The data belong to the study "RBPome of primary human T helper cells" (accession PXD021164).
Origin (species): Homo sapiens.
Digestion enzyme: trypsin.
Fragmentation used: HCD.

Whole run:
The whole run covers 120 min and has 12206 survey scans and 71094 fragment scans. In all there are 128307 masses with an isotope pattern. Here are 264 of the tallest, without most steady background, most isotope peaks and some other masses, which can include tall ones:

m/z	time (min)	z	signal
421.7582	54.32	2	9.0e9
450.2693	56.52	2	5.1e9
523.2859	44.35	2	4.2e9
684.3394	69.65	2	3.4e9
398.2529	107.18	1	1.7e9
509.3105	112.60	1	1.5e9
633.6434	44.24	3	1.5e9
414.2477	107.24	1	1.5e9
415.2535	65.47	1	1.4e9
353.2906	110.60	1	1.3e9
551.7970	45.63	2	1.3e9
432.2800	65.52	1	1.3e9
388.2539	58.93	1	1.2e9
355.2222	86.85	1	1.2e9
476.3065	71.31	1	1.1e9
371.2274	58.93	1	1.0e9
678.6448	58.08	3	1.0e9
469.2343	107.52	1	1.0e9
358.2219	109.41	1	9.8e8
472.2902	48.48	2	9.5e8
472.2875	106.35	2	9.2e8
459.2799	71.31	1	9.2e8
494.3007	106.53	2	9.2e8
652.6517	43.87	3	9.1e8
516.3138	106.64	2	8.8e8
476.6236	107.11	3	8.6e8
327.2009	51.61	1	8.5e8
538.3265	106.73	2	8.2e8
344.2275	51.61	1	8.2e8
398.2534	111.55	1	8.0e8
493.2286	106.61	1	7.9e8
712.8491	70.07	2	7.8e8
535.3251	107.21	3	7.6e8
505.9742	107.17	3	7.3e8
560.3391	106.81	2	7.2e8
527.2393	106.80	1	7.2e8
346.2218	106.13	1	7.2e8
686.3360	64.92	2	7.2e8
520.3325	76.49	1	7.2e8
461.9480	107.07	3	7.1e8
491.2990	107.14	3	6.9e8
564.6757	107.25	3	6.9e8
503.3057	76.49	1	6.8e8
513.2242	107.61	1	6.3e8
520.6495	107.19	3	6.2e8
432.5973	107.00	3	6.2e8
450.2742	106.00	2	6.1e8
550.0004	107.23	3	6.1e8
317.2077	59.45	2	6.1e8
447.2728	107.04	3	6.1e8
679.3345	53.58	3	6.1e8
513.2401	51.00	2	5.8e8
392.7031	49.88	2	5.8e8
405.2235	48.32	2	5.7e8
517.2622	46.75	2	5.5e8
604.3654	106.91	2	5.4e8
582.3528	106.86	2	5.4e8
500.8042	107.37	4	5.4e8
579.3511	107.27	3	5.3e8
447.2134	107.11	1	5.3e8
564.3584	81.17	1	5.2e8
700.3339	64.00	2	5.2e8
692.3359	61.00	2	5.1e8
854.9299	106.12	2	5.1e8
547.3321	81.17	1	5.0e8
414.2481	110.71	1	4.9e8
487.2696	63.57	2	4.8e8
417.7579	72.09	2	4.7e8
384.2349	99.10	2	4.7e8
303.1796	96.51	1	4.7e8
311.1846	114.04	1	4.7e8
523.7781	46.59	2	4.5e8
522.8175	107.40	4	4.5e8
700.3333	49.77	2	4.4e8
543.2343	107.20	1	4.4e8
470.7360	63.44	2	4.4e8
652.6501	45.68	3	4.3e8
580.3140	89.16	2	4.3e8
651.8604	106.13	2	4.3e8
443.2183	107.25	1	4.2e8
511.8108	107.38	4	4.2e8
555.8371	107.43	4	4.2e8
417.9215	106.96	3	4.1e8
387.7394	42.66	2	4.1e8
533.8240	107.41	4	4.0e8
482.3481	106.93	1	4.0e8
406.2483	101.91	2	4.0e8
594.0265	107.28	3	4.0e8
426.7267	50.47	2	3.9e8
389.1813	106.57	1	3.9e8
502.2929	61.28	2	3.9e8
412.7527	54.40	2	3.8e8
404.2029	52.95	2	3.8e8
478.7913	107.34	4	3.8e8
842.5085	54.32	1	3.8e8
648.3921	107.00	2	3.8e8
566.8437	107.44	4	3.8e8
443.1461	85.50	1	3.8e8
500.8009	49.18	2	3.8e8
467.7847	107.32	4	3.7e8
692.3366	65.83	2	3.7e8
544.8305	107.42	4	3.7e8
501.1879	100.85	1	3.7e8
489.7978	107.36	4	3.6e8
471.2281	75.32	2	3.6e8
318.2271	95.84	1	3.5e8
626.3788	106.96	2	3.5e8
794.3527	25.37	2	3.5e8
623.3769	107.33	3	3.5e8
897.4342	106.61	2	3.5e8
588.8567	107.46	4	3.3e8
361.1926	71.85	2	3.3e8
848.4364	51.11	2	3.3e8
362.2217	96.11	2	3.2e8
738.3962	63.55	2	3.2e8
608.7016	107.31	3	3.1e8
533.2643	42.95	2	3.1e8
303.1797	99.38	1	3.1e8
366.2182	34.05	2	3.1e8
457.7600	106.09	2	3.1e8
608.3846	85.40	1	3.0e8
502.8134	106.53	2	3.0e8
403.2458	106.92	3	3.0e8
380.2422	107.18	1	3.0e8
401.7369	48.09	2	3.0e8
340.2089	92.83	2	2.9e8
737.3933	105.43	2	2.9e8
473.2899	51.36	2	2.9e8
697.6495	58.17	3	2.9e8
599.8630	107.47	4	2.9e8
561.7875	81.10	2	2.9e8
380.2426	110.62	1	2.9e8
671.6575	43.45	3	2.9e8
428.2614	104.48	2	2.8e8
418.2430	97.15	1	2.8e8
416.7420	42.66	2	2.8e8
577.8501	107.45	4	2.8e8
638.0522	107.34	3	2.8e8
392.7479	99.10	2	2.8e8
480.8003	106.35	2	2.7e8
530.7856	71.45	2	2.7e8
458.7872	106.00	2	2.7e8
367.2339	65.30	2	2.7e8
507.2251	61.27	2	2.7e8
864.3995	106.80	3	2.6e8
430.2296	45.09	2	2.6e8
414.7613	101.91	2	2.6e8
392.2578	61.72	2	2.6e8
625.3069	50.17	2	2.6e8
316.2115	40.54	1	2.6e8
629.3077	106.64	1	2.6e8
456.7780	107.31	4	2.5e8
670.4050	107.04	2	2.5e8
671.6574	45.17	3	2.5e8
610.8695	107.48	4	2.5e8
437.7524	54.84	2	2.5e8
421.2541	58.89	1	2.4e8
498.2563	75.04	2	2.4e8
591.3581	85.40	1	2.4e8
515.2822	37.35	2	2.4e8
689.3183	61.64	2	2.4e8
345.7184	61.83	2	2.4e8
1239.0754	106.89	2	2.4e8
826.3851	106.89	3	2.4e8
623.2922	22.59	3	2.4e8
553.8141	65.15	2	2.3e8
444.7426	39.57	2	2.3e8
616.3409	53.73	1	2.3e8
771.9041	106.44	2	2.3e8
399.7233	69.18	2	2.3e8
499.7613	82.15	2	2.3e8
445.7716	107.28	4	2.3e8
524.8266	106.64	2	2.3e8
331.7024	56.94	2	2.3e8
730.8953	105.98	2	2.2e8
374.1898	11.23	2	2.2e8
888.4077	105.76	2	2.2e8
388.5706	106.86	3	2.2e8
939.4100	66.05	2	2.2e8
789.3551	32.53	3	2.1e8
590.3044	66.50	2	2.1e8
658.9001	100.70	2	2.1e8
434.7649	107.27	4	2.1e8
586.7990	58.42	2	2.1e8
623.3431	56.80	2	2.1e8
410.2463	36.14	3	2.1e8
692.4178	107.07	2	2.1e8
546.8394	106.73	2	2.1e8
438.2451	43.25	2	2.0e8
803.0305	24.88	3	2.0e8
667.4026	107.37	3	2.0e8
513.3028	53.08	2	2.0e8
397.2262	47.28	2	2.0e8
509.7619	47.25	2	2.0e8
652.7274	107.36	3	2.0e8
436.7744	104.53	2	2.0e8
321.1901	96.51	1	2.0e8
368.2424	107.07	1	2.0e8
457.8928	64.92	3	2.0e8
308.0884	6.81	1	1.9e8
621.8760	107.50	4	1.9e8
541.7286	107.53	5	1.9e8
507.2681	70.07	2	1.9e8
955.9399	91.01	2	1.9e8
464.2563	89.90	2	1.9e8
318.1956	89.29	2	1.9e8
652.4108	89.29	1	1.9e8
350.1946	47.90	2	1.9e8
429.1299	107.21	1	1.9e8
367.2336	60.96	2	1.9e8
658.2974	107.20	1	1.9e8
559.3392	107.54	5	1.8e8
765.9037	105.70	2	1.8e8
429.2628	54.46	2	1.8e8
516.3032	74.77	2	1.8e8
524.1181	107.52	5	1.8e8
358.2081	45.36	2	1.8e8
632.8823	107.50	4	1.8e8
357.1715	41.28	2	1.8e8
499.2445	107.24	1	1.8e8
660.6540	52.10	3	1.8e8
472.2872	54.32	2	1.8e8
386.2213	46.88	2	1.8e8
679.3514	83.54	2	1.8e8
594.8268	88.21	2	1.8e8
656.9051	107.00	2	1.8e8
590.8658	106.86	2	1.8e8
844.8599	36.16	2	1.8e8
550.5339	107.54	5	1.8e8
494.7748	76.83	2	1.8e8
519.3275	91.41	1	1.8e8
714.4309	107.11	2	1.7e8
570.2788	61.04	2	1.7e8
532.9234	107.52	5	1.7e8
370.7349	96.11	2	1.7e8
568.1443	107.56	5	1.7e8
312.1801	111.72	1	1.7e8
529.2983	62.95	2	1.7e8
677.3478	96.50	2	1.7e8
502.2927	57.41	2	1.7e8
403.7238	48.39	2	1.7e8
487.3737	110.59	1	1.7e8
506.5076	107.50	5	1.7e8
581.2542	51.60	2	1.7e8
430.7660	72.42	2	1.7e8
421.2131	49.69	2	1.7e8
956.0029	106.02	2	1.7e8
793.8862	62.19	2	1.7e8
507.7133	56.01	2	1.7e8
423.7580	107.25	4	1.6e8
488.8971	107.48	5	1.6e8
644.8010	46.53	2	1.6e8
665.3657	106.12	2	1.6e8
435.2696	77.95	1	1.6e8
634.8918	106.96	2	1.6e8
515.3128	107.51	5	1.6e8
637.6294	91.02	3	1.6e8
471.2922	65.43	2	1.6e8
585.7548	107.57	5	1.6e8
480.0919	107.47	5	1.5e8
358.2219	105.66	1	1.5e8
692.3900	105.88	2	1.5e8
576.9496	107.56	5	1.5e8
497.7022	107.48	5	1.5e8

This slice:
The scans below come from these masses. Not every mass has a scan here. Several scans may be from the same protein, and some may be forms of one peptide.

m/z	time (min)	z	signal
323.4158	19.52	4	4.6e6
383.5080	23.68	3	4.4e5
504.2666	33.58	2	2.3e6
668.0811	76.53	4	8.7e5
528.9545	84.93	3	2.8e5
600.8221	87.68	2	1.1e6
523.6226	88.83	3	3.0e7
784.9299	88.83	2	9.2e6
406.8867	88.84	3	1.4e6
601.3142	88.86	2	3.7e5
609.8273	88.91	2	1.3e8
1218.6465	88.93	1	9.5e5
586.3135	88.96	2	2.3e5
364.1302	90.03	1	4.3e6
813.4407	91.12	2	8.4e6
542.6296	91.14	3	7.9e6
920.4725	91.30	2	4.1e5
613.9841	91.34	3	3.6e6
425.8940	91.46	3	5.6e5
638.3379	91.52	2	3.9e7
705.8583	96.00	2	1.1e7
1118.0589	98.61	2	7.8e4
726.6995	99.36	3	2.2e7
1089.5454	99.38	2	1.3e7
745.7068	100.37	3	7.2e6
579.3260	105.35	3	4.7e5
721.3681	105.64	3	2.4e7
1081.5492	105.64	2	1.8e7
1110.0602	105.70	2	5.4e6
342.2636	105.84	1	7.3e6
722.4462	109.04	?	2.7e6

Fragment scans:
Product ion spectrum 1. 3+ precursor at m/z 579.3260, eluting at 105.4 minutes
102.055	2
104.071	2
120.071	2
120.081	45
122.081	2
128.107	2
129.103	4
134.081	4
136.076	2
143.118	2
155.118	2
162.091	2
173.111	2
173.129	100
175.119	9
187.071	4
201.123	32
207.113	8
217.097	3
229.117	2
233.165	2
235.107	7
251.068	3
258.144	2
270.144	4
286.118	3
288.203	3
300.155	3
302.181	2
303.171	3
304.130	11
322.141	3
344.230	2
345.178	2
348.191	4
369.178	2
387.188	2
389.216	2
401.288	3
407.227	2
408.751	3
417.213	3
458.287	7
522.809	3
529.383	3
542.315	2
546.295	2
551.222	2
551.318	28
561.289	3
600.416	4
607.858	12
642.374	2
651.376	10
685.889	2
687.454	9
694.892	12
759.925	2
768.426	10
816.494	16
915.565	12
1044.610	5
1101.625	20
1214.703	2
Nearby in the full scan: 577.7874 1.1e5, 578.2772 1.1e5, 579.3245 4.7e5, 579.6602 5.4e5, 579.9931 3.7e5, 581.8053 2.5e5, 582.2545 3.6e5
Top hit: SLFSSIGEVESAKLIR
Confidence in the match: 99%
Not ruled out: nothing close
From: ELAV-like protein 1 (ELAVL1, Q15717)
What each peak is:
y1 +R 175.119
y2 +I 288.203
y3 +L 401.288
y4 +K 529.383
y5 +A 600.416
y6 +S 687.454
y6²⁺ 344.230
y7 +E 816.494
y7²⁺ 408.751
y8 +V 915.565
y8²⁺ 458.287
y9 +E 1044.610
y9²⁺ 522.809
y10 +G 1101.625
y10²⁺ 551.318
y11 +I 1214.703
y11²⁺ 607.858
y12²⁺ +S 651.376
y13²⁺ +S 694.892
y14²⁺ +F 768.426
b2 +SL 201.123
b3 +F 348.191
y10-H2O²⁺ 542.315
y12-H2O²⁺ 642.374
y13-H2O²⁺ 685.889
b4-H2O 417.213
a2 173.129
int. GE 187.071
int. FS-CO 207.113
int. FS-H2O 217.097
int. EV 229.117
int. FS 235.107
int. SIG 258.144
int. IGE 300.155
int. FSS-H2O 304.130
int. FSS 322.141
int. SSIG 345.178
int. SIGE 387.188
E immonium 102.055
F immonium 120.081

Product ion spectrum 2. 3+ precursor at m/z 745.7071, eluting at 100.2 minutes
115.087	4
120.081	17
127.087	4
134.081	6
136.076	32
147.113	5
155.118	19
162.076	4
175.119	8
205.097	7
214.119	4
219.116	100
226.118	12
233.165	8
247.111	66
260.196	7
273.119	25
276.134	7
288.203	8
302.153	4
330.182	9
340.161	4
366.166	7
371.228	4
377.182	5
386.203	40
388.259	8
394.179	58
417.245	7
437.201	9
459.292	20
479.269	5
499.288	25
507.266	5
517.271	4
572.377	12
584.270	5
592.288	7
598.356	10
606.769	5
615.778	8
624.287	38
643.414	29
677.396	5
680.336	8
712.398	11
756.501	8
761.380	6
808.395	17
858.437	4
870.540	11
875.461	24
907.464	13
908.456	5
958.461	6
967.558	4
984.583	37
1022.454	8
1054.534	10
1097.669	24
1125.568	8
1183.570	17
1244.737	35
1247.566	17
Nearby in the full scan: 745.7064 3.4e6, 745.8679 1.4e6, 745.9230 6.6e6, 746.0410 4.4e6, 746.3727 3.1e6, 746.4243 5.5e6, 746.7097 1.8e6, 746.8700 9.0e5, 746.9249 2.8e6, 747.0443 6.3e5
Top hit: (+57.02)-TNLIVNYLPQNM(+15.99)TQDELR
Confidence in the match: 70%
Not ruled out: nothing close
From: ELAV-like protein 1 (ELAVL1, Q15717), if the peptide is right
What each peak is:
y1 +R 175.119
y2 +L 288.203
y3 +E 417.245
y6 +TQD 761.380
y8 +NM(+15.99) 1022.454
y10 +PQ 1247.566
y10²⁺ 624.287
b2 +(+57.02)-TN 273.119
b3 +L 386.203
b4 +I 499.288
b5 +V 598.356
b6 +N 712.398
b7 +Y 875.461
y8-CH4SO 958.461
y10-CH4SO 1183.570
y10-CH4SO²⁺ 592.288
y10-NH3²⁺ 615.778
b7-NH3 858.437
int. PQN 340.161
int. VNY 377.182
Y immonium 136.076

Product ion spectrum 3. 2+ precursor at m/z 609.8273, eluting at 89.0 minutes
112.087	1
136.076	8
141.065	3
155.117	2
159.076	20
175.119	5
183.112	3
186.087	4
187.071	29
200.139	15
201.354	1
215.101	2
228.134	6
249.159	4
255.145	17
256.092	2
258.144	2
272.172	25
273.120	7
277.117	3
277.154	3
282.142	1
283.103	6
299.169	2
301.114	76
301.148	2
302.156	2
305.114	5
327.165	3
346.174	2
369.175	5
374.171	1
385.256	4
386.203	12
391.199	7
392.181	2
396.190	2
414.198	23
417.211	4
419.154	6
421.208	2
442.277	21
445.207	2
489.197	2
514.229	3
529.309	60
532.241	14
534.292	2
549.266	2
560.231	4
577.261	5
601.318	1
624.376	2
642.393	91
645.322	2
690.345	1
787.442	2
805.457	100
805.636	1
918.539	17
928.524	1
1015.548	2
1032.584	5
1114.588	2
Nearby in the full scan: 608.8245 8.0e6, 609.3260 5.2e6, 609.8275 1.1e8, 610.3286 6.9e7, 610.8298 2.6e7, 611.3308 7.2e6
Top hit: DANLYISGLPR
Confidence in the match: 99%
Not ruled out: nothing close
From: ELAV-like protein 1 (ELAVL1, Q15717)
What each peak is:
y1 +R 175.119
y2 +P 272.172
y3 +L 385.256
y4 +G 442.277
y5 +S 529.309
y6 +I 642.393
y7 +Y 805.457
y8 +L 918.539
y9 +N 1032.584
b2 +DA 187.071
b3 +N 301.114
b4 +L 414.198
b5 +Y 577.261
b6 +I 690.345
y2-NH3 255.145
y6-H2O 624.376
y7-H2O 787.442
y9-NH3 1015.548
b3-H2O 283.103
b4-H2O 396.190
b5-NH3 560.231
a2 159.076
a3 273.120
a4 386.203
a5 549.266
precursor-NH3²⁺ 601.318
int. AN 186.087
int. NL-CO 200.139
int. NL 228.134
int. LY-CO 249.159
int. ISG 258.144
int. LY 277.154
int. ANL 299.169
int. NLY 391.199
int. YISG 421.208
R-NH3 immonium 112.087
Y immonium 136.076

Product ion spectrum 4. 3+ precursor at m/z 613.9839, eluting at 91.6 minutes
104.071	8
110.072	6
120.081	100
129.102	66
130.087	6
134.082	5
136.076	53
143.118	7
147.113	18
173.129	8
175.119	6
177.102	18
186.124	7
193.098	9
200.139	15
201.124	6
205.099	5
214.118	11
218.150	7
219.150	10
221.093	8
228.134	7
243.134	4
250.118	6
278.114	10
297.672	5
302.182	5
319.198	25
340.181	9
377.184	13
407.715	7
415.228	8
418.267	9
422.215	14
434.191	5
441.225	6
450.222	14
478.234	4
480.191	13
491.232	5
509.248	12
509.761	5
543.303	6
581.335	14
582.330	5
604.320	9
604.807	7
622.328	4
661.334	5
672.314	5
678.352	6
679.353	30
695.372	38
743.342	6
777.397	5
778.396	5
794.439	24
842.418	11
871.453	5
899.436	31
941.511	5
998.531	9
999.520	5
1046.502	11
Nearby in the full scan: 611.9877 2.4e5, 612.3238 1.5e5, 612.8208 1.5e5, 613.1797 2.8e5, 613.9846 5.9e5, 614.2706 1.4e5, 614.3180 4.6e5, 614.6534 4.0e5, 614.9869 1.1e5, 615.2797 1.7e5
Top hit: (+57.02)-VAGHSLGYGFVNYVTAK
Confidence in the match: 65%
Not ruled out: VAGH(+57.02)SLGYGFVNYVTAK (prob. 5%)
The site of the modification is ambiguous.
From: ELAV-like protein 1 (ELAVL1, Q15717), if the peptide is right
What each peak is, taking the likeliest candidate:
y1 +K 147.113
y2 +A 218.150
y3 +T 319.198
y4 +V 418.267
y5 +Y 581.335
y6 +N 695.372
y7 +V 794.439
y8 +F 941.511
y9 +G 998.531
y14²⁺ 778.396
b2 +(+57.02)-VA 228.134
b4 +GH 422.215
b5 +S 509.248
b6 +L 622.328
b7 +G 679.353
b7²⁺ 340.181
b8 +Y 842.418
b9 +G 899.436
b9²⁺ 450.222
b10 +F 1046.502
y1-NH3 130.087
y2-NH3 201.124
y6-NH3 678.352
b5-H2O 491.232
b6-H2O 604.320
b7-H2O 661.334
a1 129.102
a2 200.139
int. GF-CO 177.102
int. VN-CO 186.124
int. GY-CO 193.098
int. GF 205.099
int. VN 214.118
int. GY 221.093
int. NY-CO 250.118
int. NY 278.114
int. VNY 377.184
H immonium 110.072
F immonium 120.081
Y immonium 136.076

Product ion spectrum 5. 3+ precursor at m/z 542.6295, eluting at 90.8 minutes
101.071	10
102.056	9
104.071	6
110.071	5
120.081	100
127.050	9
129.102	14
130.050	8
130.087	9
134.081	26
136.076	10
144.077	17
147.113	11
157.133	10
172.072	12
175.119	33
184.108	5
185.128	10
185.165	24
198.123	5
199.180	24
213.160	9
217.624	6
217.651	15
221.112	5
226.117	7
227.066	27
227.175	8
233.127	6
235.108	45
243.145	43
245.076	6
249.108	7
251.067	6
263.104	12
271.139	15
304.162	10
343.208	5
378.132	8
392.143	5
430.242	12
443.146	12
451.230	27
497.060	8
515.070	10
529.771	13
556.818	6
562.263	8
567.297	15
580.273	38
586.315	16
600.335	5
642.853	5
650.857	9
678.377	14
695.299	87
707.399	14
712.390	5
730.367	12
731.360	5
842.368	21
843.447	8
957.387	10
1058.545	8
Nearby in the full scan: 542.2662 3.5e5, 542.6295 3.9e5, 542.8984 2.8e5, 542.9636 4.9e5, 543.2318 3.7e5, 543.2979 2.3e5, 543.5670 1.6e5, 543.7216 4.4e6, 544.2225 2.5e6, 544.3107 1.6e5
Top hit: (+57.02)-NVALLSQLYHSPAR
Confidence in the match: 85%
Not ruled out: nothing close
From: ELAV-like protein 1 (ELAVL1, Q15717)
What each peak is:
y1 +R 175.119
y3 +PA 343.208
y4 +S 430.242
y5 +H 567.297
y6 +Y 730.367
y7 +L 843.447
y9 +SQ 1058.545
y9²⁺ 529.771
y10²⁺ +L 586.315
y11²⁺ +L 642.853
y12²⁺ +A 678.377
b1 +(+57.02)-N 172.072
b2 +V 271.139
a1 144.077
a2 243.145
Q immonium 101.071
H immonium 110.071
Y immonium 136.076

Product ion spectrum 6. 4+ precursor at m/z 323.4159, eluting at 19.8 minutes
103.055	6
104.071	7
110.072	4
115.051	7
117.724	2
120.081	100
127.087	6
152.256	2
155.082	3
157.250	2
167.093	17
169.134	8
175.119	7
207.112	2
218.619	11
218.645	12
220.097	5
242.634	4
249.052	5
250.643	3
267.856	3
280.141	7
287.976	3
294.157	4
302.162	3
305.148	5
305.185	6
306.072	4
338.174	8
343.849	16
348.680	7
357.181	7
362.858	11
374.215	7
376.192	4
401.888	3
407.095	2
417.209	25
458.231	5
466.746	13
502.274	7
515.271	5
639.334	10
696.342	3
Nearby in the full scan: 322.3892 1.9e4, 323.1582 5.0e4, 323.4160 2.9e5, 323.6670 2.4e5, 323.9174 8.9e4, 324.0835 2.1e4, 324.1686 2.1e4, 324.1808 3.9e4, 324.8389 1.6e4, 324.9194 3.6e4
Top hit: FGGPVHH(+57.02)QAQR
Confidence in the match: 50%
Not ruled out: FGGPVH(+57.02)HQAQR (prob. 25%)
The site of the modification is ambiguous.
From: ELAV-like protein 1 (ELAVL1, Q15717), if the peptide is right
What each peak is, taking the likeliest candidate:
y1 +R 175.119
y3 +AQ 374.215
y4 +Q 502.274
y5²⁺ +H(+57.02) 348.680
y6²⁺ +H 417.209
y7²⁺ +V 466.746
y8²⁺ +P 515.271
y8³⁺ 343.849
y9³⁺ +G 362.858
int. GG 115.051
int. GP-CO 127.087
int. GP 155.082
H immonium 110.072
F immonium 120.081

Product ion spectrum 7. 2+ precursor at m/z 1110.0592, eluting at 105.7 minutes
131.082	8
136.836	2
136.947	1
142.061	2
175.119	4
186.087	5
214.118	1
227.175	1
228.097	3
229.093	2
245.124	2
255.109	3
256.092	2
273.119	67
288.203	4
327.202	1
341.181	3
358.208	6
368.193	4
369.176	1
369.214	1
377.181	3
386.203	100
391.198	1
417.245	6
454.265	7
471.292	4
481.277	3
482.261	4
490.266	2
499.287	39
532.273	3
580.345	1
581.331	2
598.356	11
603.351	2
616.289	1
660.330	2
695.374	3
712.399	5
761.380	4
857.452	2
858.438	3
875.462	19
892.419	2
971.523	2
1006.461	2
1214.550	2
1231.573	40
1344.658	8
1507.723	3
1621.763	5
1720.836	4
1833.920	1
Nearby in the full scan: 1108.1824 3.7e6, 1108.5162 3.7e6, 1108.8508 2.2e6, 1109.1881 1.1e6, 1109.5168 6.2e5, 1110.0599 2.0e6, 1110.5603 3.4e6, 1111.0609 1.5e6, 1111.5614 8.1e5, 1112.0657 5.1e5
Top hit: (+57.02)-TNLIVNYLPQNMTQDELR
Confidence in the match: 40%
Not ruled out: nothing close
From: ELAV-like protein 1 (ELAVL1, Q15717), if the peptide is right
What each peak is:
y1 +R 175.119
y2 +L 288.203
y3 +E 417.245
y4 +D 532.273
y5 +Q 660.330
y6 +T 761.380
y7 +M 892.419
y8 +N 1006.461
y10 +PQ 1231.573
y10²⁺ 616.289
y11 +L 1344.658
y12 +Y 1507.723
y13 +N 1621.763
y14 +V 1720.836
y15 +I 1833.920
b2 +(+57.02)-TN 273.119
b3 +L 386.203
b4 +I 499.287
b5 +V 598.356
b6 +N 712.399
b7 +Y 875.462
y10-NH3 1214.550
b2-H2O 255.109
b2-NH3 256.092
b3-H2O 368.193
b3-NH3 369.176
b4-H2O 481.277
b4-NH3 482.261
b5-H2O 580.345
b5-NH3 581.331
b6-NH3 695.374
b7-H2O 857.452
b7-NH3 858.438
b8-NH3 971.523
a1 131.082
a2 245.124
a3 358.208
a4 471.292
int. VN 214.118
int. LI 227.175
int. IVN 327.202
int. VNY 377.181
int. NYL 391.198
int. IVNY 490.266

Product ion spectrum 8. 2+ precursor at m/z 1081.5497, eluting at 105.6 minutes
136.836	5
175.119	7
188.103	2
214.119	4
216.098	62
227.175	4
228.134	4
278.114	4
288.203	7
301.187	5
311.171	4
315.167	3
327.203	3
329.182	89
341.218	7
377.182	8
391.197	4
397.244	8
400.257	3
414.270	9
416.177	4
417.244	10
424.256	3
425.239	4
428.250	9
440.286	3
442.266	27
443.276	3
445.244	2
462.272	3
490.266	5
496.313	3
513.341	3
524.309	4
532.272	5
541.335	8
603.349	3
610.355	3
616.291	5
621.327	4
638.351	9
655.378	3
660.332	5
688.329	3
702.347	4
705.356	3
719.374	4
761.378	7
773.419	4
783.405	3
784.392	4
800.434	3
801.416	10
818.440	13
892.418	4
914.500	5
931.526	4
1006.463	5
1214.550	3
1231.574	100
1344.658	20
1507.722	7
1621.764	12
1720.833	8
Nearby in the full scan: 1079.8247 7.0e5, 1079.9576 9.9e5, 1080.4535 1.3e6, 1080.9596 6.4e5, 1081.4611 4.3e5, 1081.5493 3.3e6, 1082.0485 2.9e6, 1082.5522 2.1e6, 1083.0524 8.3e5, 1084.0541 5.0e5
Top hit: TNLIVNYLPQNMTQDELR
Confidence in the match: 99%
Not ruled out: nothing close
From: ELAV-like protein 1 (ELAVL1, Q15717)
What each peak is:
y1 +R 175.119
y2 +L 288.203
y3 +E 417.244
y4 +D 532.272
y5 +Q 660.332
y6 +T 761.378
y7 +M 892.418
y8 +N 1006.463
y10 +PQ 1231.574
y10²⁺ 616.291
y11 +L 1344.658
y12 +Y 1507.722
y13 +N 1621.764
y14 +V 1720.833
b2 +TN 216.098
b3 +L 329.182
b4 +I 442.266
b5 +V 541.335
b6 +N 655.378
b7 +Y 818.440
b8 +L 931.526
y10-NH3 1214.550
b3-H2O 311.171
b4-H2O 424.256
b4-NH3 425.239
b5-NH3 524.309
b6-NH3 638.351
b7-H2O 800.434
b7-NH3 801.416
b8-NH3 914.500
a2 188.103
a3 301.187
a4 414.270
a5 513.341
int. VN 214.119
int. LI 227.175
int. NL 228.134
int. NY 278.114
int. IVN 327.203
int. NLI 341.218
int. VNY 377.182
int. NYL 391.197
int. NLIV 440.286
int. IVNY 490.266

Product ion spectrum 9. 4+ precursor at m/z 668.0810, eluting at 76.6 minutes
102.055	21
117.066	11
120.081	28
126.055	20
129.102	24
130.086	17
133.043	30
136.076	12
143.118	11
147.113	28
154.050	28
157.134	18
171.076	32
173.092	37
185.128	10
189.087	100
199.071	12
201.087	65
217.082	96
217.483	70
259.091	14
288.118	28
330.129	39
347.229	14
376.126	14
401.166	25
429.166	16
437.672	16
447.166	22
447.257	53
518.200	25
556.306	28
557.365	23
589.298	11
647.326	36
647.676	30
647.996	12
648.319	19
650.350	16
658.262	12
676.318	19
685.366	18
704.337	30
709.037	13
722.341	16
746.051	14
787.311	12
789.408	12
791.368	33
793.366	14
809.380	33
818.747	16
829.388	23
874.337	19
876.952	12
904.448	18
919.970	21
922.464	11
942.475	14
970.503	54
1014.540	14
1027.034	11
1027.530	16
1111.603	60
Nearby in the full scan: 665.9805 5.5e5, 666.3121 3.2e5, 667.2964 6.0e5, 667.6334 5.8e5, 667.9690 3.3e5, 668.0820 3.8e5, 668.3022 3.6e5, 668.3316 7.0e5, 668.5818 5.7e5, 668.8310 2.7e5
Top hit: SEAEEAITSFNGH(+57.02)KPPGSSEPITVK
Confidence in the match: 35%
Not ruled out: nothing close
From: ELAV-like protein 1 (ELAVL1, Q15717), if the peptide is right
What each peak is:
y1 +K 147.113
y3 +TV 347.229
y5 +PI 557.365
y10 1014.540
y11 +P 1111.603
y11²⁺ 556.306
y17²⁺ 919.970
y18²⁺ +T 970.503
y18³⁺ 647.326
y19²⁺ +I 1027.034
b2 +SE 217.082
b3 +A 288.118
y1-H2O 129.102
y1-NH3 130.086
b2-H2O 199.071
a2 189.087
int. EAE 330.129
int. AEEA 401.166
E immonium 102.055
F immonium 120.081
y19²⁺ iso1 1027.530

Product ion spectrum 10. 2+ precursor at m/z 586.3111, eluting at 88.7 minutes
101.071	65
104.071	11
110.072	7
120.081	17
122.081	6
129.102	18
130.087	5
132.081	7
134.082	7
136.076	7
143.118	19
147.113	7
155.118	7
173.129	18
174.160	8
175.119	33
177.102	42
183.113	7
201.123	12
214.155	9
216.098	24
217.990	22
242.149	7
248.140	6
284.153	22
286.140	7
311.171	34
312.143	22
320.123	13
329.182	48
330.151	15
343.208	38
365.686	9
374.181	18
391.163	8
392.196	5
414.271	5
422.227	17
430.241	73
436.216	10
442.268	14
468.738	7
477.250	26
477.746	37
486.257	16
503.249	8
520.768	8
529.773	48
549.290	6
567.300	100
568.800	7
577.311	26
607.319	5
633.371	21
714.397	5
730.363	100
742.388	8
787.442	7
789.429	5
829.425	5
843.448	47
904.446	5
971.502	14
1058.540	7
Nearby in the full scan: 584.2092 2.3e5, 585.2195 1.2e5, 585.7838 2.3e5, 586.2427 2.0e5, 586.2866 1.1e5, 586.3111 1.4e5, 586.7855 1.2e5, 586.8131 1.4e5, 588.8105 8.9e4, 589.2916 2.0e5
Relative to scan 5, this peptide measures about 454.26 Da lighter. Shared peaks include scan 5's y1, y3, y4, y5, y6, y7, y9 and y9²⁺.
Top hit: LSQLYHSPAR
Confidence in the match: 90%
Not ruled out: nothing close
From: ELAV-like protein 1 (ELAVL1, Q15717)
What each peak is:
y1 +R 175.119
y3 +PA 343.208
y4 +S 430.241
y5 +H 567.300
y5²⁺ 284.153
y6 +Y 730.363
y6²⁺ 365.686
y7 +L 843.448
y7²⁺ 422.227
y8 +Q 971.502
y8²⁺ 486.257
y9 +S 1058.540
y9²⁺ 529.773
b2 +LS 201.123
b3 +Q 329.182
b4 +L 442.268
b6 +YH 742.388
b7 +S 829.425
y5-H2O 549.290
y8-H2O²⁺ 477.250
y8-NH3²⁺ 477.746
y9-H2O²⁺ 520.768
b2-H2O 183.113
b3-H2O 311.171
a2 173.129
a4 414.271
a6 714.397
precursor-H2O²⁺ 577.311
int. QL-CO 214.155
int. SQ 216.098
int. QL 242.149
Q immonium 101.071
H immonium 110.072
Y immonium 136.076

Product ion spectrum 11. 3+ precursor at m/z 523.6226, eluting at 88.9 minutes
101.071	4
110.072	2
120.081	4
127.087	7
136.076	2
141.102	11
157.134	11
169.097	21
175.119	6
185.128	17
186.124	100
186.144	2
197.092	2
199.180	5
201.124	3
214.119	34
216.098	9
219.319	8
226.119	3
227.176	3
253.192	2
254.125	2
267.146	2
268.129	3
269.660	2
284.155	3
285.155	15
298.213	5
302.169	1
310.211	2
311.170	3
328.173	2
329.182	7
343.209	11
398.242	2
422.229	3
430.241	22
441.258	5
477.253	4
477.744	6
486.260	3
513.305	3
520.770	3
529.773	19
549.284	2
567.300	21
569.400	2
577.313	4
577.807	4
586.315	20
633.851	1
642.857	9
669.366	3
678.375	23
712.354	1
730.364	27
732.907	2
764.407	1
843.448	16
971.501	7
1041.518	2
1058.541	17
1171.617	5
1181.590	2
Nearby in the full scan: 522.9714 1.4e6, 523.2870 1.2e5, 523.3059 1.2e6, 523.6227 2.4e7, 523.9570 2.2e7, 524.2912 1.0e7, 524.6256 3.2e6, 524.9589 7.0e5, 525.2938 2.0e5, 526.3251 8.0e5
Relative to scan 5, this peptide measures about 57.02 Da lighter. Shared peaks include scan 5's y5, y6, y7, y9, y9²⁺, y10²⁺, y11²⁺ and y12²⁺. Shifted by that mass: scan 5's b2 to 214.119.
Top hit: NVALLSQLYHSPAR
Confidence in the match: 99%
Not ruled out: nothing close
From: ELAV-like protein 1 (ELAVL1, Q15717)
What each peak is:
y1 +R 175.119
y3 +PA 343.209
y4 +S 430.241
y5 +H 567.300
y5²⁺ 284.155
y6 +Y 730.364
y7 +L 843.448
y7²⁺ 422.229
y8 +Q 971.501
y8²⁺ 486.260
y9 +S 1058.541
y9²⁺ 529.773
y10 +L 1171.617
y10²⁺ 586.315
y11²⁺ +L 642.857
y12²⁺ +A 678.375
b2 +NV 214.119
b3 +A 285.155
b4 +L 398.242
y5-H2O 549.284
y6-H2O 712.354
y8-H2O²⁺ 477.253
y8-NH3²⁺ 477.744
y9-NH3 1041.518
y9-H2O²⁺ 520.770
y10-H2O²⁺ 577.313
y10-NH3²⁺ 577.807
y11-H2O²⁺ 633.851
y12-H2O²⁺ 669.366
b2-NH3 197.092
b3-H2O 267.146
b3-NH3 268.129
a2 186.124
int. PA-CO 141.102
int. AL-CO 157.134
int. PA 169.097
int. AL 185.128
int. LL-CO 199.180
int. LS 201.124
int. SQ 216.098
int. LL 227.176
int. ALL 298.213
int. LSQ-H2O 311.170
int. LSQ 329.182
Q immonium 101.071
H immonium 110.072
Y immonium 136.076

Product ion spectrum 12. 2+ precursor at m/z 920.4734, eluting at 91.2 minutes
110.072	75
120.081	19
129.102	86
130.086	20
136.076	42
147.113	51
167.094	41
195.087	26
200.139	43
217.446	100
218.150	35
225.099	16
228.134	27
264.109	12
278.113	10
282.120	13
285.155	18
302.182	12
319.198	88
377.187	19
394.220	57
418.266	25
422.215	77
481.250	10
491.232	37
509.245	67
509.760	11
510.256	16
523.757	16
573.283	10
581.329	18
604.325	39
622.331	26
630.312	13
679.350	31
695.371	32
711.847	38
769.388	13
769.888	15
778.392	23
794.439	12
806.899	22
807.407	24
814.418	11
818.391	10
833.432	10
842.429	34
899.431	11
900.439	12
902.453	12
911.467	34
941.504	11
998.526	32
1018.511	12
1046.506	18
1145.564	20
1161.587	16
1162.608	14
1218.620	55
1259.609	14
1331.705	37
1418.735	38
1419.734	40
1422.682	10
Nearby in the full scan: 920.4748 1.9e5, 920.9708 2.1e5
Top hit: (+57.02)-VAGHSLGYGFVNYVTAK
Confidence in the match: 70%
Not ruled out: nothing close
From: ELAV-like protein 1 (ELAVL1, Q15717), if the peptide is right
What each peak is:
y1 +K 147.113
y2 +A 218.150
y3 +T 319.198
y4 +V 418.266
y5 +Y 581.329
y6 +N 695.371
y7 +V 794.439
y8 +F 941.504
y9 +G 998.526
y10 +Y 1161.587
y11 +G 1218.620
y12 +L 1331.705
y13 +S 1418.735
y14²⁺ +H 778.392
y15²⁺ +G 806.899
b2 +(+57.02)-VA 228.134
b3 +G 285.155
b4 +H 422.215
b5 +S 509.245
b6 +L 622.331
b7 +G 679.350
b8 +Y 842.429
b9 +G 899.431
b10 +F 1046.506
b10²⁺ 523.757
b11 +V 1145.564
b11²⁺ 573.283
b12 +N 1259.609
b12²⁺ 630.312
b13 +Y 1422.682
b13²⁺ 711.847
y1-NH3 130.086
y14-H2O²⁺ 769.388
y14-NH3²⁺ 769.888
y16-H2O²⁺ 833.432
b5-H2O 491.232
b6-H2O 604.325
a1 129.102
a2 200.139
a4 394.220
a5 481.250
a8 814.418
a10 1018.511
precursor-H2O²⁺ 911.467
int. GH-CO 167.094
int. GH 195.087
int. HS 225.099
int. GHS-H2O 264.109
int. NY 278.113
int. GHS 282.120
H immonium 110.072
F immonium 120.081
Y immonium 136.076
y15²⁺ iso1 807.407
b9 iso1 900.439
y13 iso1 1419.734

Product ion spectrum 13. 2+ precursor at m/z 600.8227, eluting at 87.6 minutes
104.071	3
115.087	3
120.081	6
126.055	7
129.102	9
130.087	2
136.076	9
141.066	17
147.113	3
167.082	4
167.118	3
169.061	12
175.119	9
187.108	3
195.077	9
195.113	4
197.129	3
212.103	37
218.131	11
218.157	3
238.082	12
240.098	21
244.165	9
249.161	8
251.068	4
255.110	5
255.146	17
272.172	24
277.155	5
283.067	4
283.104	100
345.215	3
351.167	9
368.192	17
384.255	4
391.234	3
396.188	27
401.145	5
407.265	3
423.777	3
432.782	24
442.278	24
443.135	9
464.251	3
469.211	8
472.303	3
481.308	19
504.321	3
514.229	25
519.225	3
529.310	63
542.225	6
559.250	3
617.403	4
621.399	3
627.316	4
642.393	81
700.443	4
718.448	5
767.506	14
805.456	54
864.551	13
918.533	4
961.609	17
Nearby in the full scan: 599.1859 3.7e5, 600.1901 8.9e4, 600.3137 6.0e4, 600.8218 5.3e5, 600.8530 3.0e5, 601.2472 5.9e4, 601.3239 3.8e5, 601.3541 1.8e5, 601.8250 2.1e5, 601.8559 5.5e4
Relative to scan 3, this peptide measures about 18.01 Da lighter. The peaks in common include that scan's y1, y2, y4, y5, y6, y7 and y8. Shifted by that mass: that scan's b2 to 169.061, b3 to 283.104, b4 to 396.188, b5 to 559.250.
Top hit: D(-18.01)ANLYISGLPR
Confidence in the match: 85%
Not ruled out: nothing close
From: ELAV-like protein 1 (ELAVL1, Q15717)
What each peak is:
y1 +R 175.119
y2 +P 272.172
y4 +GL 442.278
y5 +S 529.310
y6 +I 642.393
y7 +Y 805.456
y8 +L 918.533
b2 +D(-18.01)A 169.061
b3 +N 283.104
b4 +L 396.188
b5 +Y 559.250
y2-NH3 255.146
b5-NH3 542.225
a2 141.066
a3 255.110
a4 368.192
int. LY-CO 249.161
int. LY 277.155
Y immonium 136.076

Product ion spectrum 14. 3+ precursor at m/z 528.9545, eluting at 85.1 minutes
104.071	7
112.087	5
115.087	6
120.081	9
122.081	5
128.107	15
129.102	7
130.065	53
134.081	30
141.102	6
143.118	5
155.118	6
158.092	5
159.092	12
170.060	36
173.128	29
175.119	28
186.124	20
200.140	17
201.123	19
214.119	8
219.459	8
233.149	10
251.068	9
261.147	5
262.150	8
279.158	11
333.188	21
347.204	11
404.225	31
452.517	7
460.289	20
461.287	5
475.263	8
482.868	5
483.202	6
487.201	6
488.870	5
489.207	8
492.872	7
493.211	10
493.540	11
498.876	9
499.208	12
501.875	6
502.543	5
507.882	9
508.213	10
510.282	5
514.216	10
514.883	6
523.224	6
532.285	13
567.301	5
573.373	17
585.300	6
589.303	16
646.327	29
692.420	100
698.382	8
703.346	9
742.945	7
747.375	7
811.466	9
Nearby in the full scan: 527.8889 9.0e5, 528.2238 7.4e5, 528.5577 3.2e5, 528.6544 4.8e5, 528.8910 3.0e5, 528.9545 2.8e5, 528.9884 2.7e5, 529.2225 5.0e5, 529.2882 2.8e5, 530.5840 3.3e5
Top hit: no confident match

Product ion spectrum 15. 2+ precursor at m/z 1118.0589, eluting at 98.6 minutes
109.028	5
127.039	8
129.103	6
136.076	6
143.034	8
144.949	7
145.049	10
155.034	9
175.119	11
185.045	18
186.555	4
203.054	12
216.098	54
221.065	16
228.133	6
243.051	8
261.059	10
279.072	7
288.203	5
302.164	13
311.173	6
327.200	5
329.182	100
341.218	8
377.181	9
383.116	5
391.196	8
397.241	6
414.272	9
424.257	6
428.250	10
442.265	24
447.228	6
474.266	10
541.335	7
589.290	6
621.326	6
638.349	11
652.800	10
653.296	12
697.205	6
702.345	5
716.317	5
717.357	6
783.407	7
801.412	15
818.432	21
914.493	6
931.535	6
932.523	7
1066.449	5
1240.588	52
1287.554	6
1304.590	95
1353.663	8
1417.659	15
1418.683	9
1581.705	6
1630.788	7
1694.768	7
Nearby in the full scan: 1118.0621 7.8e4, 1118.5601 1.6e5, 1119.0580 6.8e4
Against scan 8, the neutral mass is about 73.02 Da heavier. Recurring here: that scan's b2, b3, b4, b5, b7, b8, y1 and y2. Moved by the same mass, divided by the ion's charge: that scan's y10 to 1304.590, y10²⁺ to 652.800, y11 to 1417.659, y13 to 1694.768.
Top hit: TNLIVNYLPQNM(+15.99)TQDE(+57.02)LR
Confidence in the match: 70%
Not ruled out: nothing close
From: ELAV-like protein 1 (ELAVL1, Q15717), if the peptide is right
What each peak is:
y1 +R 175.119
y2 +L 288.203
y3 +E(+57.02) 474.266
y4 +D 589.290
y5 +Q 717.357
y10 1304.590
y10²⁺ 652.800
y11 +L 1417.659
y13 +NY 1694.768
b2 +TN 216.098
b3 +L 329.182
b4 +I 442.265
b5 +V 541.335
b7 +NY 818.432
b8 +L 931.535
y10-CH4SO 1240.588
y10-NH3 1287.554
y13-CH4SO 1630.788
b3-H2O 311.173
b4-H2O 424.257
b6-NH3 638.349
b7-NH3 801.412
b8-NH3 914.493
a4 414.272
int. NL 228.133
int. IVN 327.200
int. NLI 341.218
int. VNY 377.181
int. NYL 391.196
Y immonium 136.076
y10²⁺ iso1 653.296

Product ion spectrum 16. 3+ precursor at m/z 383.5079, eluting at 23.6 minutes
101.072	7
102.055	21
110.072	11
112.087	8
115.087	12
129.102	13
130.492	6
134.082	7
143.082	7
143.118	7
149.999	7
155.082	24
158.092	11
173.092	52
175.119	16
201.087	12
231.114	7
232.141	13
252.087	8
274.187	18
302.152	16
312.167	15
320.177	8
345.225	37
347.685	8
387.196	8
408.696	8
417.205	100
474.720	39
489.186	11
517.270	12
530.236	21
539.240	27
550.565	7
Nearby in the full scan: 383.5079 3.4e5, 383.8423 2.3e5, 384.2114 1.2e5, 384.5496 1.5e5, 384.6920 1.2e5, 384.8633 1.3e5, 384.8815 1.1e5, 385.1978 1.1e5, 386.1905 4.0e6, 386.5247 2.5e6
Top hit: AEDC(+57.02)RGDIGR
Confidence in the match: 99%
Not ruled out: nothing close
From: ELAV-like protein 1 (ELAVL1, Q15717)
What each peak is:
y1 +R 175.119
y2 +G 232.141
y3 +I 345.225
y5 +GD 517.270
y7²⁺ +C(+57.02)R 417.205
y8²⁺ +D 474.720
y9²⁺ +E 539.240
b2 +AE 201.087
y1-NH3 158.092
y7-NH3²⁺ 408.696
y9-H2O²⁺ 530.236
a2 173.092
int. DC(+57.02)RG 489.186
E immonium 102.055
R-NH3 immonium 112.087

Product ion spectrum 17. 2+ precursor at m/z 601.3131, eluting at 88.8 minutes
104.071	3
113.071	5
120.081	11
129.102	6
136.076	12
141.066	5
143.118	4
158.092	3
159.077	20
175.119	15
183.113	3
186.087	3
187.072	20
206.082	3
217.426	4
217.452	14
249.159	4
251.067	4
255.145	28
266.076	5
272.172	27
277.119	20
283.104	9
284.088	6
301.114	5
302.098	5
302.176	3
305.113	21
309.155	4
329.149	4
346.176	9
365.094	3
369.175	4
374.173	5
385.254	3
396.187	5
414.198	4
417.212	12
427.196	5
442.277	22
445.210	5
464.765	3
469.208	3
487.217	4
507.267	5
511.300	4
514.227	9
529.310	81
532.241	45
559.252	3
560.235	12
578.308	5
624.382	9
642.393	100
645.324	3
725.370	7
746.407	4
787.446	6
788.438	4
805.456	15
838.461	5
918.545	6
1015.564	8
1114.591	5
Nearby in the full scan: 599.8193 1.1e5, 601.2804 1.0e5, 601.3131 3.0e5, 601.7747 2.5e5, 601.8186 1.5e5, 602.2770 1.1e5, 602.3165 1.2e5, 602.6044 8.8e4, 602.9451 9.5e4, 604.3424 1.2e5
Compared with scan 3, the neutral mass is about 17.03 Da lighter. Shared peaks include that scan's y1, y2, y3, y4, y5, y6, y7 and y8. Moved by the same mass: that scan's b3 to 284.088, b5 to 560.235, y9 to 1015.564.
Top hit: DAN(-17.03)LYISGLPR
Confidence in the match: 75%
Not ruled out: nothing close
From: ELAV-like protein 1 (ELAVL1, Q15717), if the peptide is right
What each peak is:
y1 +R 175.119
y2 +P 272.172
y3 +L 385.254
y4 +G 442.277
y5 +S 529.310
y6 +I 642.393
y7 +Y 805.456
y8 +L 918.545
y9 +N(-17.03) 1015.564
b2 +DA 187.072
b3 +N(-17.03) 284.088
b5 +LY 560.235
y1-NH3 158.092
y2-NH3 255.145
y5-H2O 511.300
y6-H2O 624.382
y7-H2O 787.446
y7-NH3 788.438
b3-H2O 266.076
a2 159.077
a5 532.241
int. N(-17.03)LY 374.173
int. AN(-17.03)LY 445.210
Y immonium 136.076

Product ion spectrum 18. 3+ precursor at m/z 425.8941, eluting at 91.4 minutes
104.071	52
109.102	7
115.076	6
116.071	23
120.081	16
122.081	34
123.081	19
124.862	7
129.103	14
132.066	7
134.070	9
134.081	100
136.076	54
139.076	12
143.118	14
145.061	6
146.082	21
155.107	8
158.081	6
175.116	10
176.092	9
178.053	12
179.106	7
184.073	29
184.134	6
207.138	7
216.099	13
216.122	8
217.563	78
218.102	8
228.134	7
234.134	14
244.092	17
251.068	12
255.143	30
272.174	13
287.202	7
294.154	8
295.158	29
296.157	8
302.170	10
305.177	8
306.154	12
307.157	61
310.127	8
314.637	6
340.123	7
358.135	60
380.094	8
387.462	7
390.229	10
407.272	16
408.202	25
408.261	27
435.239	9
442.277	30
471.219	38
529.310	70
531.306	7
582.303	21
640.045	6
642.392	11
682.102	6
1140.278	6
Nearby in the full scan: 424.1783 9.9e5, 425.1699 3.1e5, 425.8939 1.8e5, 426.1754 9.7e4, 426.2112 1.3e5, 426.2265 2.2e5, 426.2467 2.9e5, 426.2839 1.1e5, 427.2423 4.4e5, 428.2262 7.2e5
Against scan 3, the neutral mass is about 57.02 Da heavier. The peaks in common include that scan's y1, y2, y4, y5 and y6. Moved by the same mass: scan 3's b2 to 244.092, b3 to 358.135, b4 to 471.219.
Top hit: (+57.02)-DANLYISGLPR
Confidence in the match: 55%
Not ruled out: D(+57.02)ANLYISGLPR (prob. 15%)
The site of the modification is ambiguous.
From: ELAV-like protein 1 (ELAVL1, Q15717), if the peptide is right
What each peak is, taking the likeliest candidate:
y1 +R 175.116
y2 +P 272.174
y4 +GL 442.277
y5 +S 529.310
y6 +I 642.392
b2 +(+57.02)-DA 244.092
b3 +N 358.135
b4 +L 471.219
y2-NH3 255.143
b3-H2O 340.123
a1 145.061
a2 216.099
Y immonium 136.076

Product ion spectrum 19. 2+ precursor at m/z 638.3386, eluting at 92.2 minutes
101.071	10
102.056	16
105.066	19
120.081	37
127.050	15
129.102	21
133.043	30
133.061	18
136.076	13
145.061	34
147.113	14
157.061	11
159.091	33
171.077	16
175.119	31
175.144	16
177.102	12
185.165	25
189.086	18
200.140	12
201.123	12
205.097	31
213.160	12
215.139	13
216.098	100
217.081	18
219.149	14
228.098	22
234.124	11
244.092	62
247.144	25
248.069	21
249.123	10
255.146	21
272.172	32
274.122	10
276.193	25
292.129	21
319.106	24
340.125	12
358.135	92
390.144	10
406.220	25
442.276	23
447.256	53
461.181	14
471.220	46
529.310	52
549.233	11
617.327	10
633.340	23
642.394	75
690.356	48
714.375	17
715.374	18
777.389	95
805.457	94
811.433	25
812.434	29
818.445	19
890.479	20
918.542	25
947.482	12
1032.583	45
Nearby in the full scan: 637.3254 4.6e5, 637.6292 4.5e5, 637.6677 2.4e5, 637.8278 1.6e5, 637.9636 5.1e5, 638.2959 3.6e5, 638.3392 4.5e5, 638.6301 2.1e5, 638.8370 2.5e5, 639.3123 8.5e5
Relative to scan 3, this peptide measures about 57.02 Da heavier. Recurring here: scan 3's y1, y2, y4, y5, y6, y7, y8 and y9. Shifted by that mass: that scan's b2 to 244.092, b3 to 358.135, b4 to 471.220.
Top hit: (+57.02)-DANLYISGLPR
Confidence in the match: 55%
Not ruled out: D(+57.02)ANLYISGLPR (prob. 15%)
The site of the modification is ambiguous.
From: ELAV-like protein 1 (ELAVL1, Q15717), if the peptide is right
What each peak is, taking the likeliest candidate:
y1 +R 175.119
y2 +P 272.172
y4 +GL 442.276
y5 +S 529.310
y6 +I 642.394
y7 +Y 805.457
y8 +L 918.542
y9 +N 1032.583
b2 +(+57.02)-DA 244.092
b3 +N 358.135
b4 +L 471.220
y2-NH3 255.146
b3-H2O 340.125
a1 145.061
a2 216.098
int. IS 201.123
Y immonium 136.076

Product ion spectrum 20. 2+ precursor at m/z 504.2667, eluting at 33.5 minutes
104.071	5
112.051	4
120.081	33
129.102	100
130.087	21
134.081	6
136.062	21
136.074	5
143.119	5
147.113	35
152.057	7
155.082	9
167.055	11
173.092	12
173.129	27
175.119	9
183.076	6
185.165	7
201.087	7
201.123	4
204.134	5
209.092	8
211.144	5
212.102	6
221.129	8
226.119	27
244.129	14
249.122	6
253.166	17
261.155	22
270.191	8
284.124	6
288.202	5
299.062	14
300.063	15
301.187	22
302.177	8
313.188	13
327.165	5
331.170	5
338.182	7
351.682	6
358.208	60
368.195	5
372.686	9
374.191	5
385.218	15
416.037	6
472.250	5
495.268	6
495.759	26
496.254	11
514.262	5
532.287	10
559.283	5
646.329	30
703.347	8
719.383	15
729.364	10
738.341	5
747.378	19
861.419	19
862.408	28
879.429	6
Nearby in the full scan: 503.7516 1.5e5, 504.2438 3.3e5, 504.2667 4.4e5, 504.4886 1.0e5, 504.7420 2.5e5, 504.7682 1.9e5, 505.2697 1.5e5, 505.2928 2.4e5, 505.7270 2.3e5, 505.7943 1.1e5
Top hit: IRDFNTNK
Confidence in the match: 99%
Not ruled out: nothing close
From: ELAV-like protein 1 (ELAVL1, Q15717) (or a close relative)
What each peak is:
y1 +K 147.113
y2 +N 261.155
y6 738.341
b2 +IR 270.191
b3 +D 385.218
b4 +F 532.287
b5 +N 646.329
b6 +T 747.378
b6²⁺ 374.191
b7 +N 861.419
y1-H2O 129.102
y1-NH3 130.087
y2-NH3 244.129
b2-NH3 253.166
b3-NH3 368.195
b6-H2O 729.364
a6 719.383
F immonium 120.081

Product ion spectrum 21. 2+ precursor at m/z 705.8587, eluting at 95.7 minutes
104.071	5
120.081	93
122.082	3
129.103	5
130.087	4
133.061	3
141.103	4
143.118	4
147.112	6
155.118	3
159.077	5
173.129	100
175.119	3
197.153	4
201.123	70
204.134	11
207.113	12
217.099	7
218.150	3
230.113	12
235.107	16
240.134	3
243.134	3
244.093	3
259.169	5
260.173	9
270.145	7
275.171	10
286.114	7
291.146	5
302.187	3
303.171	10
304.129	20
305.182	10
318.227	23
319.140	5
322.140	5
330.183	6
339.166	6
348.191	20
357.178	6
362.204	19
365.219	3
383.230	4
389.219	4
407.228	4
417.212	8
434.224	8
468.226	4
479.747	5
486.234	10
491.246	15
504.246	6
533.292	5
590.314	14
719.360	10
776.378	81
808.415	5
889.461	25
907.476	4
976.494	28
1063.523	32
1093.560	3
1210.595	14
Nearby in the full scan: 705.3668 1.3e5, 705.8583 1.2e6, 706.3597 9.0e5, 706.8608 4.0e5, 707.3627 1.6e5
Compared with scan 1, the neutral mass is about 325.25 Da lighter. The peaks in common include scan 1's b2 and b3. Moved by the same mass: that scan's y7 to 491.246 (y4 here), y8 to 590.314 (y5 here), y9 to 719.360 (y6 here), y10 to 776.378 (y7 here), y11 to 889.461 (y8 here).
Top hit: SLFSSIGEVE(+57.02)SAK
Confidence in the match: 50%
Not ruled out: SLFSSIGE(+57.02)VESAK (prob. 15%)
The site of the modification is ambiguous.
From: ELAV-like protein 1 (ELAVL1, Q15717), if the peptide is right
What each peak is, taking the likeliest candidate:
y1 +K 147.112
y2 +A 218.150
y3 +S 305.182
y4 +E(+57.02) 491.246
y5 +V 590.314
y6 +E 719.360
y7 +G 776.378
y8 +I 889.461
y9 +S 976.494
y10 +S 1063.523
y11 +F 1210.595
b2 +SL 201.123
b3 +F 348.191
y1-H2O 129.103
y1-NH3 130.087
y9-H2O²⁺ 479.747
b3-H2O 330.183
b4-H2O 417.212
b5-H2O 504.246
a2 173.129
int. SA 159.077
int. FS-CO 207.113
int. FS-H2O 217.099
int. FS 235.107
int. FSS-H2O 304.129
int. FSS 322.140
F immonium 120.081

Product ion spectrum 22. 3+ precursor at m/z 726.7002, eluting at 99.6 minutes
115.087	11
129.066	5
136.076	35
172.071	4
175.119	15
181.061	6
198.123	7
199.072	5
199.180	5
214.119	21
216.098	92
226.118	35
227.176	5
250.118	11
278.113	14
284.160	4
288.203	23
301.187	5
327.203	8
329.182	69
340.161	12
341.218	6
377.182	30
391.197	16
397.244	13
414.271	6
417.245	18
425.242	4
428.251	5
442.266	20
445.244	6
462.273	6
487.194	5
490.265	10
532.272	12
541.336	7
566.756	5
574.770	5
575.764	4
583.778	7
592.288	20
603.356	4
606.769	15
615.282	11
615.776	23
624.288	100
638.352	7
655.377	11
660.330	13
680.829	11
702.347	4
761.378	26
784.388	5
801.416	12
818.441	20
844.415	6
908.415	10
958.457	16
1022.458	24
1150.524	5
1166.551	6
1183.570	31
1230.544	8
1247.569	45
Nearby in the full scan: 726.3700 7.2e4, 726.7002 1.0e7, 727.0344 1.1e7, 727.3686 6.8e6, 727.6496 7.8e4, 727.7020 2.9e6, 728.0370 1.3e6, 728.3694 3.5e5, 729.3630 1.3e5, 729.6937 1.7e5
Relative to scan 8, the neutral mass is about 15.99 Da heavier. Recurring here: that scan's b6, b7, y1, y2, y3, y4, y5 and y6. Shifted by that mass, divided by the ion's charge: scan 8's y7 to 908.415, y8 to 1022.458, y10 to 1247.569, y10²⁺ to 624.288.
Top hit: TNLIVNYLPQNM(+15.99)TQDELR
Confidence in the match: 99%
Not ruled out: nothing close
From: ELAV-like protein 1 (ELAVL1, Q15717)
What each peak is:
y1 +R 175.119
y2 +L 288.203
y3 +E 417.245
y4 +D 532.272
y5 +Q 660.330
y6 +T 761.378
y7 +M(+15.99) 908.415
y8 +N 1022.458
y9 +Q 1150.524
y9²⁺ 575.764
y10 +P 1247.569
y10²⁺ 624.288
y11²⁺ +L 680.829
b2 +TN 216.098
b3 +L 329.182
b4 +I 442.266
b5 +V 541.336
b6 +N 655.377
b7 +Y 818.441
y7-CH4SO 844.415
y8-CH4SO 958.457
y9-H2O²⁺ 566.756
y10-CH4SO 1183.570
y10-NH3 1230.544
y10-CH4SO²⁺ 592.288
y10-H2O²⁺ 615.282
y10-NH3²⁺ 615.776
b2-NH3 199.072
b4-NH3 425.242
b6-NH3 638.352
b7-NH3 801.416
a3 301.187
a4 414.271
int. PQ-CO 198.123
int. LI-CO 199.180
int. VN 214.119
int. PQ 226.118
int. LI 227.176
int. NY-CO 250.118
int. NY 278.113
int. IVN 327.203
int. PQN 340.161
int. NLI 341.218
int. VNY 377.182
int. NYL 391.197
int. PQNM(+15.99) 487.194
int. IVNY 490.265
Y immonium 136.076

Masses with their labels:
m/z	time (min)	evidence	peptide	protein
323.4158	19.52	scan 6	FGGPVHH(+57.02)QAQR (only a guess)	ELAVL1, if the peptide is right
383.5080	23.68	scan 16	AEDC(+57.02)RGDIGR	ELAVL1
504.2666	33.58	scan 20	IRDFNTNK	ELAVL1 (or a close relative)
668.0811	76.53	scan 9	SEAEEAITSFNGH(+57.02)KPPGSSEPITVK (only a guess)	ELAVL1, if the peptide is right
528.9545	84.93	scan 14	unlabelled	-
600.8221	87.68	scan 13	D(-18.01)ANLYISGLPR	ELAVL1
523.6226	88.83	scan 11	NVALLSQLYHSPAR	ELAVL1
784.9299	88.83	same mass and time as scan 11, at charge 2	NVALLSQLYHSPAR	ELAVL1
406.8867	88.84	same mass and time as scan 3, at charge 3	DANLYISGLPR	ELAVL1
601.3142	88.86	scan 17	DAN(-17.03)LYISGLPR (uncertain)	ELAVL1, if the peptide is right
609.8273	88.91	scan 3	DANLYISGLPR	ELAVL1
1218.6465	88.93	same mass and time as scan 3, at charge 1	DANLYISGLPR	ELAVL1
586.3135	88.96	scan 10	LSQLYHSPAR	ELAVL1
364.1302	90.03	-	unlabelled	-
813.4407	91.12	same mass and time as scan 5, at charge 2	(+57.02)-NVALLSQLYHSPAR	ELAVL1
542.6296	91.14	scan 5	(+57.02)-NVALLSQLYHSPAR	ELAVL1
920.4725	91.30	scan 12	(+57.02)-VAGHSLGYGFVNYVTAK (uncertain)	ELAVL1, if the peptide is right
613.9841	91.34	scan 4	(+57.02)-VAGHSLGYGFVNYVTAK (uncertain)	ELAVL1, if the peptide is right
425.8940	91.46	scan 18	(+57.02)-DANLYISGLPR (uncertain)	ELAVL1, if the peptide is right
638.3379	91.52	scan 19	(+57.02)-DANLYISGLPR (uncertain)	ELAVL1, if the peptide is right
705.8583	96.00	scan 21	SLFSSIGEVE(+57.02)SAK (uncertain)	ELAVL1, if the peptide is right
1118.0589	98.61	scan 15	TNLIVNYLPQNM(+15.99)TQDE(+57.02)LR (uncertain)	ELAVL1, if the peptide is right
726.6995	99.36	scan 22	TNLIVNYLPQNM(+15.99)TQDELR	ELAVL1
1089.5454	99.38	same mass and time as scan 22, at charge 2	TNLIVNYLPQNM(+15.99)TQDELR	ELAVL1
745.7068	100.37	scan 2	(+57.02)-TNLIVNYLPQNM(+15.99)TQDELR (uncertain)	ELAVL1, if the peptide is right
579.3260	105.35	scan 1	SLFSSIGEVESAKLIR	ELAVL1
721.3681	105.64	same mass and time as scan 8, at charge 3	TNLIVNYLPQNMTQDELR	ELAVL1
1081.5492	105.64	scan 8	TNLIVNYLPQNMTQDELR	ELAVL1
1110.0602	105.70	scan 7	(+57.02)-TNLIVNYLPQNMTQDELR (only a guess)	ELAVL1, if the peptide is right
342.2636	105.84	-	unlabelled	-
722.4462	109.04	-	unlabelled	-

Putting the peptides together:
- Scans 1, 3, 5, 8, 10, 11, 13, 16, 20 and 22: 7 peptides of ELAV-like protein 1 (ELAVL1, Q15717). These scans cover residues 10-53, 105-115, 192-205 and 276-283 of its 326 residues. 1 of the peptides could also come from a close relative. Scans 2, 4, 6, 7, 9, 12, 15, 17, 18, 19 and 21 may belong here too.